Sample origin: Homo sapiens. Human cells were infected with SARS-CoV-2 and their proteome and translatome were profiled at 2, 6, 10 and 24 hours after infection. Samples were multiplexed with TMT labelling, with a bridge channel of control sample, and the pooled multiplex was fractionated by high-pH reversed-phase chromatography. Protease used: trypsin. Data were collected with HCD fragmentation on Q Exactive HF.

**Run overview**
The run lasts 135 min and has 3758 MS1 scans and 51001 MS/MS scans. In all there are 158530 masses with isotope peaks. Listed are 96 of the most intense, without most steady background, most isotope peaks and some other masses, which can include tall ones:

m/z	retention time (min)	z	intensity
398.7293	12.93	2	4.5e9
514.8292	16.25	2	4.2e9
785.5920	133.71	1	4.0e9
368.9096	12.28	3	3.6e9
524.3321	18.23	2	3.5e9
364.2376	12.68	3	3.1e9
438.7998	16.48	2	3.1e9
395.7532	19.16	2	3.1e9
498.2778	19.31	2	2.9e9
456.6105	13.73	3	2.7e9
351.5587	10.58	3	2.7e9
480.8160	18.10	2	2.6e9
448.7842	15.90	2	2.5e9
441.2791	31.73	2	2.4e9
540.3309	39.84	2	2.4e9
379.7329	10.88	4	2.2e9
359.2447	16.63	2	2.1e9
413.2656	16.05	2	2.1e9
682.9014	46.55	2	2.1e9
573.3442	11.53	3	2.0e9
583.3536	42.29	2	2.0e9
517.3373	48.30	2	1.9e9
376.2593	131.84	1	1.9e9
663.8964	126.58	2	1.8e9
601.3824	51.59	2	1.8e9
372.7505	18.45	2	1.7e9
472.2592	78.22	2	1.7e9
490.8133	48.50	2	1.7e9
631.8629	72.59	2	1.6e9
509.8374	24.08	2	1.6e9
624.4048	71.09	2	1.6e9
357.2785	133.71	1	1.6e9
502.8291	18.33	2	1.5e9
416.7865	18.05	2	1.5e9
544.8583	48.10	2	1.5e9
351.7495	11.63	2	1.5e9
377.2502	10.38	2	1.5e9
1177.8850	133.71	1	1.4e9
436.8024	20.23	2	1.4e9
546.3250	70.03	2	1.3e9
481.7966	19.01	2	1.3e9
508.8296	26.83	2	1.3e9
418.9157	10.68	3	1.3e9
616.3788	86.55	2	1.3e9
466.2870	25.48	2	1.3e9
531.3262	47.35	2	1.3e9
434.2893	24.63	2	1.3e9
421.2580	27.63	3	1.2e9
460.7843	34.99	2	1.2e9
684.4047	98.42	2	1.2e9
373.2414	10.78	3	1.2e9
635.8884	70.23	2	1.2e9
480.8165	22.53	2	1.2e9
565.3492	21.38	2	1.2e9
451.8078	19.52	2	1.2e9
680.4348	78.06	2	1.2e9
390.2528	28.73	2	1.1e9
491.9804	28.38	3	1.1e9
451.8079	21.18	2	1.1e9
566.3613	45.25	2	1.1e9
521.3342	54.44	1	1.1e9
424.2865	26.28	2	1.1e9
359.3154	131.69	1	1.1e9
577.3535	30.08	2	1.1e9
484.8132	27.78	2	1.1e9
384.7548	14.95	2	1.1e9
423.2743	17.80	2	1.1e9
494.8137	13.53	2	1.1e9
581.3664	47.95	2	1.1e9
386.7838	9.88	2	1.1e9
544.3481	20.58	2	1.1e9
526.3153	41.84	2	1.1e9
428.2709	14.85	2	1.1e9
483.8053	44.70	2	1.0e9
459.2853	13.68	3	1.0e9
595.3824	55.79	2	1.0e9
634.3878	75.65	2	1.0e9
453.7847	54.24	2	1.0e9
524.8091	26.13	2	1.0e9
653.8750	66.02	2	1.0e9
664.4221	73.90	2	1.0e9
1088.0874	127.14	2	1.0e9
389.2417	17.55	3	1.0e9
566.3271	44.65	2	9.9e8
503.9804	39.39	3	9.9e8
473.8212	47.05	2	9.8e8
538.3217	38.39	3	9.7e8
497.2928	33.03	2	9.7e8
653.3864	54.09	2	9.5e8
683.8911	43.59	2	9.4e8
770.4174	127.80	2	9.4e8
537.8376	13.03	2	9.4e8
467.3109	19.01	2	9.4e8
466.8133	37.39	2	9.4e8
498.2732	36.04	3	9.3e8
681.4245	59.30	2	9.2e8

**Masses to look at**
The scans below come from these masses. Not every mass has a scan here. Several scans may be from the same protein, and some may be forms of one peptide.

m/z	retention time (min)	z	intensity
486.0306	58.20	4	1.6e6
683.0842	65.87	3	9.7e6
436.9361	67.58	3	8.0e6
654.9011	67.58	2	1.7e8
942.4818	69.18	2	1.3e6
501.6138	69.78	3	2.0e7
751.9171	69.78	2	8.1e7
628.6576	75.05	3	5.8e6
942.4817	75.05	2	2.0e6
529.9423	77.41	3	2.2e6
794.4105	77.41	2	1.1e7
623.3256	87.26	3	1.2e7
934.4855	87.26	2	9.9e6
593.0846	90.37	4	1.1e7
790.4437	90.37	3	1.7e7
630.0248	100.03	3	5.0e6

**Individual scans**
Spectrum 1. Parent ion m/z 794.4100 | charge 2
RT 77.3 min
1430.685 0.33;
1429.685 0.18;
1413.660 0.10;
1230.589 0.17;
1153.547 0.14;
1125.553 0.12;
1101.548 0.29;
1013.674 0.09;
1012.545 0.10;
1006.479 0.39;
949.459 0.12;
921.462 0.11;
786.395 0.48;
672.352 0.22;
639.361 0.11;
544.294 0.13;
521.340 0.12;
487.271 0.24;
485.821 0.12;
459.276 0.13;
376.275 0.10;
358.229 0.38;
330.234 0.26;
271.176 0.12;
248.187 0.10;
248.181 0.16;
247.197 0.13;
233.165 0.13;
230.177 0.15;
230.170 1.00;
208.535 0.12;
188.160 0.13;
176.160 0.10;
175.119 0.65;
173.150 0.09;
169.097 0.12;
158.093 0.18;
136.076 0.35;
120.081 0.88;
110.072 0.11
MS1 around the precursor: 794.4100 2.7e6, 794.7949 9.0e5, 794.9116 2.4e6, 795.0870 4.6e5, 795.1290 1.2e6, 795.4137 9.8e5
What each peak is:
y1 175.12
y5 639.36
y9 1101.55
y10 1230.59
b1 358.23
b2 487.27
b3 544.29
b4 672.35
b5 786.40
b6 949.46
b7 1006.48
b8 1153.55
y1-NH3 158.09
y2-NH3 271.18
a1 330.23
a2 459.28
a6 921.46
a8 1125.55
F immonium 120.08
Y immonium 136.08
tag ion 230.17
First choice: (tmt)-QEGQNYGFFLR
Chance of being right: 99%
Alternatives: none in contention
Protein: Na(+)/H(+) exchange regulatory cofactor NHE-RF3 (PDZK1, Q5T2W1)

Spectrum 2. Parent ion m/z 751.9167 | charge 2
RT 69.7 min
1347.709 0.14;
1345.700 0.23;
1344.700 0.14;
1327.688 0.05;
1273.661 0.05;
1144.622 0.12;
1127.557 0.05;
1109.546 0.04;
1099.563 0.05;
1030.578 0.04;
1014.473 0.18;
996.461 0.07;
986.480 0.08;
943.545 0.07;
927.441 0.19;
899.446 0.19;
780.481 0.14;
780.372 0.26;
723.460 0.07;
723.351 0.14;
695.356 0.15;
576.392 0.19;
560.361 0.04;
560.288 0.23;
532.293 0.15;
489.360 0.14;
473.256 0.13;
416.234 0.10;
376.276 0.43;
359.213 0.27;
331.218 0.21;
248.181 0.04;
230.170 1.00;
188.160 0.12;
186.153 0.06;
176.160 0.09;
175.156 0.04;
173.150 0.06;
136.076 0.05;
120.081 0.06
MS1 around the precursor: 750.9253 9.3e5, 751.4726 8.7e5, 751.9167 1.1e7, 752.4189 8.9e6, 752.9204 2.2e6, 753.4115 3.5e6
What each peak is:
y1 376.28
y2 489.36
y3 576.39
y4 723.46
y5 780.48
y6 943.55
y7 1030.58
y9 1144.62
b1 359.21
b2 416.23
b3 473.26
b4 560.29
b5 723.35
b6 780.37
b7 927.44
b8 1014.47
b9 1127.56
b8-H2O 996.46
b9-H2O 1109.55
a1 331.22
a4 532.29
a5 695.36
a7 899.45
a8 986.48
a9 1099.56
F immonium 120.08
Y immonium 136.08
tag ion 230.17
First choice: (tmt)-EGGSYGFSLK(tmt)
Chance of being right: 99%
Alternatives: none in contention
Protein: Na(+)/H(+) exchange regulatory cofactor NHE-RF3 (PDZK1, Q5T2W1)

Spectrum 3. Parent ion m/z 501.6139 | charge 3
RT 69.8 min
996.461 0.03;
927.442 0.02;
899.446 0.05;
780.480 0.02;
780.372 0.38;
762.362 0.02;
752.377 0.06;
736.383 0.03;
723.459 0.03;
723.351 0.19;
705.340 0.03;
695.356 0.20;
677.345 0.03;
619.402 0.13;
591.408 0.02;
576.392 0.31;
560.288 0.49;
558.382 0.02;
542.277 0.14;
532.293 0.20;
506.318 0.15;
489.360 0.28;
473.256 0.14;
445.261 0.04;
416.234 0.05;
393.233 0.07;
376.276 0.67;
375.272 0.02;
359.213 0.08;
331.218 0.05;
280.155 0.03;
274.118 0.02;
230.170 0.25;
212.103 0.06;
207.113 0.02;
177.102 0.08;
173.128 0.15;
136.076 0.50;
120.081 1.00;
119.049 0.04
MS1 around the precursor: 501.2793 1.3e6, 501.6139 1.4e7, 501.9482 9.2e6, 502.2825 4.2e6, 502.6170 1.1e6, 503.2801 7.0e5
Same neutral mass as scan 2, in a different charge state and at about the same time. Shared peaks include scan 2's b5, b6, b7, y1, y2, y3, y4 and y5.
What each peak is:
y1 376.28
y2 489.36
y3 576.39
y4 723.46
y5 780.48
b1 359.21
b2 416.23
b3 473.26
b4 560.29
b5 723.35
b6 780.37
b7 927.44
y3-H2O 558.38
b4-H2O 542.28
b5-H2O 705.34
b6-H2O 762.36
b8-H2O 996.46
a1 331.22
a3 445.26
a4 532.29
a5 695.36
a6 752.38
a7 899.45
F immonium 120.08
Y immonium 136.08
tag ion 230.17
First choice: (tmt)-EGGSYGFSLK(tmt)
Chance of being right: 99%
Alternatives: none in contention
Protein: Na(+)/H(+) exchange regulatory cofactor NHE-RF3 (PDZK1, Q5T2W1)

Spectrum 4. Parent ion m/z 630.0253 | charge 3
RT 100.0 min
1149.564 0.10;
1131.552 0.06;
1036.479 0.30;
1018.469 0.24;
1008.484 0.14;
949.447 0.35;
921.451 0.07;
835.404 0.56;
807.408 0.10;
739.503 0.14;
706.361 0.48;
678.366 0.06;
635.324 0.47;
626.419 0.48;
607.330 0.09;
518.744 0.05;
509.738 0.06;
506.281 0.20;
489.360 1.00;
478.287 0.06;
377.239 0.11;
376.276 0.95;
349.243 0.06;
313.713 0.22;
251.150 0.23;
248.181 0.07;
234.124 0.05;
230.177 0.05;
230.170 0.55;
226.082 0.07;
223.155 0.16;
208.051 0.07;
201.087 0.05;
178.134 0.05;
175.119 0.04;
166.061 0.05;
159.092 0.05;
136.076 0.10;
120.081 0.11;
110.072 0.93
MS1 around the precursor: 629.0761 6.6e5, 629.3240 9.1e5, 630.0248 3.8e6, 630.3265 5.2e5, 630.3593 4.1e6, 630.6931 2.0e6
What each peak is:
y1 376.28
y2 489.36
y3 626.42
y3^2+ 313.71
y4 739.50
b1 377.24
b2 506.28
b3 635.32
b4 706.36
b5 835.40
b6 949.45
b7 1036.48
b8 1149.56
b7-H2O 1018.47
b8-H2O 1131.55
a1 349.24
a2 478.29
a3 607.33
a4 678.37
a5 807.41
a6 921.45
a7 1008.48
internal-EA 201.09
internal-LH-CO 223.16
internal-LH 251.15
H immonium 110.07
F immonium 120.08
tag ion 230.17
First choice: (tmt)-FEEAENSLLHLK(tmt)
Chance of being right: 99%
Alternatives: none in contention
Protein: Serum paraoxonase/arylesterase 2 (PON2, Q15165)

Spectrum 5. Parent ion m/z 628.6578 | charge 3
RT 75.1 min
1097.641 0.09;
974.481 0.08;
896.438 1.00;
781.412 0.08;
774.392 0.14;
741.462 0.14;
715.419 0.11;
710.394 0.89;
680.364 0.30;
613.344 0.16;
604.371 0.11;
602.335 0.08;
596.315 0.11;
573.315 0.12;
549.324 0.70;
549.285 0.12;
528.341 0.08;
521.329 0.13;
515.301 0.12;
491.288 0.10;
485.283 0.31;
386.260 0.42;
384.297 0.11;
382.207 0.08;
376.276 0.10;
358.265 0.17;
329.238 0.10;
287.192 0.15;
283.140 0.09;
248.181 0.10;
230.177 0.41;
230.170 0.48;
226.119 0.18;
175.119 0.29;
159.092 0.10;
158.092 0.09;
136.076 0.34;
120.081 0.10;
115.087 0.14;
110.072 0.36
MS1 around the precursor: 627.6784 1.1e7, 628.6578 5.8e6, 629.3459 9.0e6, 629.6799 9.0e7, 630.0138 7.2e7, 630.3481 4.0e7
What each peak is:
y1 175.12
y5 549.29
y7 774.39
b1 287.19
b2 386.26
b3 549.32
b4 680.36
b5 781.41
b6 896.44
y1-NH3 158.09
y5-CH4SO 485.28
y6-CH4SO 613.34
y7-CH4SO 710.39
a2 358.27
a3 521.33
internal-PQ 226.12
internal-PQG 283.14
internal-PQGV 382.21
Y immonium 136.08
tag ion 230.17
First choice: (tmt)-GVYMTDITPQGVAM(ox)R
Chance of being right: 99%
Alternatives: none in contention
Protein: Na(+)/H(+) exchange regulatory cofactor NHE-RF3 (PDZK1, Q5T2W1) (or a close relative)
Probable second peptide in the scan: (tmt)-AVDSLVPIGR, 2+, precursor 628.38. Ions: b3 515.30, b4 602.34, b5 715.42, y7 741.46

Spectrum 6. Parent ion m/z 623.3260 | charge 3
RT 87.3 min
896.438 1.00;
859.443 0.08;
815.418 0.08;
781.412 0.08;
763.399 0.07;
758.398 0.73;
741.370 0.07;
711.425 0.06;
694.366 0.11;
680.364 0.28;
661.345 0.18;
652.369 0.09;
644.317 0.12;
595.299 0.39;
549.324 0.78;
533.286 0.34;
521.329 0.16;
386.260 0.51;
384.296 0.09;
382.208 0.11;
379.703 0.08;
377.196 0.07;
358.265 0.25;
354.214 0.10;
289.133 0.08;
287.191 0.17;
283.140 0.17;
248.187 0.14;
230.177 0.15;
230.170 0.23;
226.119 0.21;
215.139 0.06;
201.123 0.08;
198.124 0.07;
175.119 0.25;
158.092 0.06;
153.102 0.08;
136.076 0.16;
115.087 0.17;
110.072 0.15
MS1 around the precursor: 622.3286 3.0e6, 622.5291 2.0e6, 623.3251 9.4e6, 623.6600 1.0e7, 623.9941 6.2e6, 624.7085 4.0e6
Against scan 5, this peptide measures about 16.00 Da lighter. Shared peaks include that scan's b1, b2, b3, b4, b5, b6 and y1. Moved by the same mass: that scan's y5 to 533.29, y7 to 758.40.
What each peak is:
y1 175.12
y3 377.20
y5 533.29
y6 661.35
y7 758.40
y7^2+ 379.70
y8 859.44
b1 287.19
b2 386.26
b3 549.32
b4 680.36
b5 781.41
b6 896.44
y1-NH3 158.09
y2-NH3 289.13
y6-NH3 644.32
y7-NH3 741.37
b5-H2O 763.40
a2 358.27
a3 521.33
a4 652.37
internal-PQ-CO 198.12
internal-IT 215.14
internal-PQ 226.12
internal-PQG 283.14
internal-PQGV 382.21
Y immonium 136.08
tag ion 230.17
First choice: (tmt)-GVYMTDITPQGVAMR
Chance of being right: 99%
Alternatives: none in contention
Protein: Na(+)/H(+) exchange regulatory cofactor NHE-RF3 (PDZK1, Q5T2W1) (or a close relative)

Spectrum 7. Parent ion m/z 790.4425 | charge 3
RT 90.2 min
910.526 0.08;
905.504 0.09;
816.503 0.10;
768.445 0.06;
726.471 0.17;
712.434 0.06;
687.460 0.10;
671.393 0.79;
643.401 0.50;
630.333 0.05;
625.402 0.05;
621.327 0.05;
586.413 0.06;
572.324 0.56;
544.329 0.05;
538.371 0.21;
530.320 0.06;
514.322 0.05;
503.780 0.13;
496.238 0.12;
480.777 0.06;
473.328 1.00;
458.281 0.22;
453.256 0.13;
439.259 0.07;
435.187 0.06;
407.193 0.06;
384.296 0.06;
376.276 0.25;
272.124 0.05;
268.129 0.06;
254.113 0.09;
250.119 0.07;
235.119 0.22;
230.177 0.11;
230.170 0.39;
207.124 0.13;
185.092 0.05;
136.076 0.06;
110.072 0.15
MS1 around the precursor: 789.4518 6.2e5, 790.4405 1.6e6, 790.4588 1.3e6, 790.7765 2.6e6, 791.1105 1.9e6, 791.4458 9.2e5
What each peak is:
y1 376.28
y2 473.33
y3 586.41
y4 687.46
y5 816.50
b2 458.28
b3 572.32
b4 671.39
b5 768.45
b6 905.50
b6^2+ 453.26
b7^2+ 503.78
b10-H2O^2+ 630.33
a3 544.33
a4 643.40
internal-PS 185.09
internal-PH-CO 207.12
internal-PH 235.12
internal-PSS-H2O 254.11
internal-PSS 272.12
internal-PSSY 435.19
H immonium 110.07
Y immonium 136.08
tag ion 230.17
First choice: (tmt)-LDNVPHTPSSYIETLPK(tmt)
Chance of being right: 99%
Alternatives: none in contention
Protein: Nucleosome assembly protein 1-like 4 (NAP1L4, Q99733)

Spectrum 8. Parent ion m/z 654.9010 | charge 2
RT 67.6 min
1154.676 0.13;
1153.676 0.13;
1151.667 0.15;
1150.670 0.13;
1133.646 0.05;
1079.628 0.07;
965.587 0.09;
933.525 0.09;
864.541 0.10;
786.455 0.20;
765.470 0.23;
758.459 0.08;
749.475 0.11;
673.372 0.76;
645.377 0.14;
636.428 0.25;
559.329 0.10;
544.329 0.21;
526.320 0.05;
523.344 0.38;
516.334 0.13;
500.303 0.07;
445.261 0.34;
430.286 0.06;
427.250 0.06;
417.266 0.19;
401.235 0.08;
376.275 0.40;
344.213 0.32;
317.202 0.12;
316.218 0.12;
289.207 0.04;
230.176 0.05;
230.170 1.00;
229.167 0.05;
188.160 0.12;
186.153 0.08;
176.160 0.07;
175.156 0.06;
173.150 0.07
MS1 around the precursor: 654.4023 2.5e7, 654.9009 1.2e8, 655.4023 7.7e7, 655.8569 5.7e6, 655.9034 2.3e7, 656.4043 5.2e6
What each peak is:
y1 376.28
y2 523.34
y3 636.43
y4 765.47
y5 864.54
y6 965.59
b1 344.21
b2 445.26
b3 544.33
b4 673.37
b5 786.46
b6 933.53
b2-H2O 427.25
b3-H2O 526.32
a1 316.22
a2 417.27
a3 516.33
a4 645.38
a5 758.46
tag ion 230.17
First choice: (tmt)-NTVEIFK(tmt)
Chance of being right: 99%
Alternatives: none in contention
Protein: Serum paraoxonase/arylesterase 2 (PON2, Q15165)

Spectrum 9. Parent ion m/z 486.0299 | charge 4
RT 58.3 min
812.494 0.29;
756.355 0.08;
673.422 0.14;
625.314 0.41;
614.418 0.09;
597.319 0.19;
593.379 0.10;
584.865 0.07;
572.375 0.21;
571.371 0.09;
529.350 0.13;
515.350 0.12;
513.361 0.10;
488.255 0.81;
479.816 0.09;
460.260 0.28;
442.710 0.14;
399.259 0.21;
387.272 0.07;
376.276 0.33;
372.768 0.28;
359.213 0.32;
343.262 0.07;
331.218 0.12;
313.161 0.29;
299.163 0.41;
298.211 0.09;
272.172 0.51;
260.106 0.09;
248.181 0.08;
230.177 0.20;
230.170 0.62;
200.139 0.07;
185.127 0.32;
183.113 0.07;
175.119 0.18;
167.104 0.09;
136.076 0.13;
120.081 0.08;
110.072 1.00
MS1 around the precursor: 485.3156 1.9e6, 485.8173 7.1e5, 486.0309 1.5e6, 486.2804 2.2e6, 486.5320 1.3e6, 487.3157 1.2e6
What each peak is:
y1 376.28
y4^2+ 372.77
y6^2+ 479.82
y7^2+ 529.35
y8^2+ 593.38
b1 359.21
b2 488.26
b3 625.31
b3^2+ 313.16
b4 756.36
b5^2+ 442.71
y2-NH3 515.35
y3-NH3 614.42
y8-NH3^2+ 584.87
a1 331.22
a2 460.26
a3 597.32
internal-MQ 260.11
H immonium 110.07
tag ion 230.17
First choice: (tmt)-EEHMQVVDLVRK(tmt)
Chance of being right: 99%
Alternatives: none in contention
Protein: Na(+)/H(+) exchange regulatory cofactor NHE-RF3 (PDZK1, Q5T2W1)

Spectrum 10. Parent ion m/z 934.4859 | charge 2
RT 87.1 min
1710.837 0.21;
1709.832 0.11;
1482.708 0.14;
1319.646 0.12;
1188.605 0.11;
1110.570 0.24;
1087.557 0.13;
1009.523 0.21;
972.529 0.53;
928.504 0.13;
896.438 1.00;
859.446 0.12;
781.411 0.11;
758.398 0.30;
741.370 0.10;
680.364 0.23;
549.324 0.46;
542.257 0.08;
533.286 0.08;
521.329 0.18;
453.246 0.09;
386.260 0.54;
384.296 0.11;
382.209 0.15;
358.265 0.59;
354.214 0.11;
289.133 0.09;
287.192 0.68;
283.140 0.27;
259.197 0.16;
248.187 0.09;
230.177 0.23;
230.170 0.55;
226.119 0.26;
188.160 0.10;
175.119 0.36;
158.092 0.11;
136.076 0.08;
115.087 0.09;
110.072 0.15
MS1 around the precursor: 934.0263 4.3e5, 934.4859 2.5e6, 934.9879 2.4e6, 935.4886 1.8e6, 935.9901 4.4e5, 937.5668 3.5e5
Same neutral mass as scan 6, at another charge and at about the same time. Shared peaks include scan 6's b3, b4, b5, b6, y1, y5, y7 and y8.
What each peak is:
y1 175.12
y5 533.29
y7 758.40
y8 859.45
y9 972.53
y10 1087.56
y11 1188.61
y12 1319.65
y13 1482.71
b1 287.19
b2 386.26
b3 549.32
b4 680.36
b5 781.41
b6 896.44
b7 1009.52
b8 1110.57
y1-NH3 158.09
y2-NH3 289.13
y7-NH3 741.37
a1 259.20
a2 358.27
a3 521.33
internal-PQ 226.12
internal-PQG 283.14
internal-PQGV 382.21
internal-PQGVA 453.25
Y immonium 136.08
tag ion 230.17
First choice: (tmt)-GVYMTDITPQGVAMR
Chance of being right: 99%
Alternatives: none in contention
Protein: Na(+)/H(+) exchange regulatory cofactor NHE-RF3 (PDZK1, Q5T2W1) (or a close relative)

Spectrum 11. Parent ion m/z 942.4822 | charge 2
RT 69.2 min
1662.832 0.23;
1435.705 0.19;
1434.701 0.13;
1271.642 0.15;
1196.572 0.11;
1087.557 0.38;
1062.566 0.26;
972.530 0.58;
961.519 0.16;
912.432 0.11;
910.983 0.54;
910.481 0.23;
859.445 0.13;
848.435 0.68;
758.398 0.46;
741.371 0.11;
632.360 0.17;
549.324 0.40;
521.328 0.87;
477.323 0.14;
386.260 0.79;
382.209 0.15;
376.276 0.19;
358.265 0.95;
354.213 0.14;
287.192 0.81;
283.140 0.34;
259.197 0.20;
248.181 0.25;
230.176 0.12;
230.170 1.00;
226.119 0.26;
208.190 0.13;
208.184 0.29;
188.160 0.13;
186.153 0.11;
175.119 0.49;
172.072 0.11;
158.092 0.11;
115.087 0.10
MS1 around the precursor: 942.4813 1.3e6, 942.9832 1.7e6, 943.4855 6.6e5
Same neutral mass as scan 5, in a different charge state, but 6 min earlier. A modification may sit on another residue here, which would move the fragments between the two sites. The peaks in common include that scan's b1, b2, b3 and y1.
What each peak is:
y1 175.12
y7 758.40
y8 859.45
y9 972.53
y10 1087.56
b1 287.19
b2 386.26
b3 549.32
b6 912.43
y1-NH3 158.09
y7-NH3 741.37
y12-CH4SO 1271.64
y13-CH4SO 1434.70
b4-CH4SO 632.36
b6-CH4SO 848.44
b7-CH4SO 961.52
b8-CH4SO 1062.57
a1 259.20
a2 358.27
a3 521.33
prec-CH4SO^2+ 910.48
internal-PQ 226.12
internal-PQG 283.14
internal-PQGV 382.21
tag ion 230.17
y13-CH4SO M+1 1435.71
First choice: (tmt)-GVYM(ox)TDITPQGVAMR
Chance of being right: 99%
Alternatives: none in contention
Protein: Na(+)/H(+) exchange regulatory cofactor NHE-RF3 (PDZK1, Q5T2W1) (or a close relative)

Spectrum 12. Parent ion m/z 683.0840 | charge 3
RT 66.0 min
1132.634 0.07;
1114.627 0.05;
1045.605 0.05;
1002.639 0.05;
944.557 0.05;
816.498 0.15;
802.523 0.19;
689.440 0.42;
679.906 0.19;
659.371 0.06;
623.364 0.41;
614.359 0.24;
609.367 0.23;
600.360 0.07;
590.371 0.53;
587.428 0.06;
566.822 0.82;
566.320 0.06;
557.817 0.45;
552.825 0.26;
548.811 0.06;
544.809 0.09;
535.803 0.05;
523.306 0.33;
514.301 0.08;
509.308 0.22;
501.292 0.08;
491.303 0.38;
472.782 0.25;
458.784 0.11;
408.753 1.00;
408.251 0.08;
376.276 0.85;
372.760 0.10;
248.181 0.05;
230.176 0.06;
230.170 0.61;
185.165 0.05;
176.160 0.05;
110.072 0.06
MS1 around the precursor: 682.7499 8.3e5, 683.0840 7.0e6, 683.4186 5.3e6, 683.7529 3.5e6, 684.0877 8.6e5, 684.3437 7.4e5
What each peak is:
y1 376.28
y2 491.30
y3 590.37
y4 689.44
y5 802.52
y7 1002.64
b1 587.43
b4 816.50
b4^2+ 408.75
b5 944.56
b5^2+ 472.78
b6 1045.61
b6^2+ 523.31
b7 1132.63
b7^2+ 566.82
b8^2+ 623.36
b9^2+ 679.91
b6-H2O^2+ 514.30
b7-H2O 1114.63
b7-H2O^2+ 557.82
b8-H2O^2+ 614.36
tag ion 230.17
First choice: (tmt)-K(tmt)GGDQTSLLVVDK(tmt)
Chance of being right: 99%
Alternatives: none in contention
Protein: Na(+)/H(+) exchange regulatory cofactor NHE-RF3 (PDZK1, Q5T2W1) (or a close relative)

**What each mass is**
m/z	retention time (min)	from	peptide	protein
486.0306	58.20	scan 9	(tmt)-EEHMQVVDLVRK(tmt)	PDZK1
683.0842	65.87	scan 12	(tmt)-K(tmt)GGDQTSLLVVDK(tmt)	PDZK1 (or a close relative)
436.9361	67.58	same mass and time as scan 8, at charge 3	(tmt)-NTVEIFK(tmt)	PON2
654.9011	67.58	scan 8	(tmt)-NTVEIFK(tmt)	PON2
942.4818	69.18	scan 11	(tmt)-GVYM(ox)TDITPQGVAMR	PDZK1 (or a close relative)
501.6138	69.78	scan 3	(tmt)-EGGSYGFSLK(tmt)	PDZK1
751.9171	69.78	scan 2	(tmt)-EGGSYGFSLK(tmt)	PDZK1
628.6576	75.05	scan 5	(tmt)-GVYMTDITPQGVAM(ox)R	PDZK1 (or a close relative)
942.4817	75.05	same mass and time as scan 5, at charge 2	(tmt)-GVYMTDITPQGVAM(ox)R	PDZK1 (or a close relative)
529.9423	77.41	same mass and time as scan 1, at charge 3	(tmt)-QEGQNYGFFLR	PDZK1
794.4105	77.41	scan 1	(tmt)-QEGQNYGFFLR	PDZK1
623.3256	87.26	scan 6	(tmt)-GVYMTDITPQGVAMR	PDZK1 (or a close relative)
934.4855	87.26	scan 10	(tmt)-GVYMTDITPQGVAMR	PDZK1 (or a close relative)
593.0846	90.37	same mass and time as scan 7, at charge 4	(tmt)-LDNVPHTPSSYIETLPK(tmt)	NAP1L4
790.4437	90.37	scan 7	(tmt)-LDNVPHTPSSYIETLPK(tmt)	NAP1L4
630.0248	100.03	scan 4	(tmt)-FEEAENSLLHLK(tmt)	PON2

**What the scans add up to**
- Scans 1, 2, 3, 5, 6, 9, 10, 11 and 12: 5 peptides of Na(+)/H(+) exchange regulatory cofactor NHE-RF3 (PDZK1, Q5T2W1). These scans cover residues 15-25, 66-77, 141-150, 157-171 and 310-322 of its 519 residues. 2 of the peptides could also come from a close relative.
- Scans 4 and 8: 2 peptides of Serum paraoxonase/arylesterase 2 (PON2, Q15165). These scans cover residues 138-156 of its 354 residues.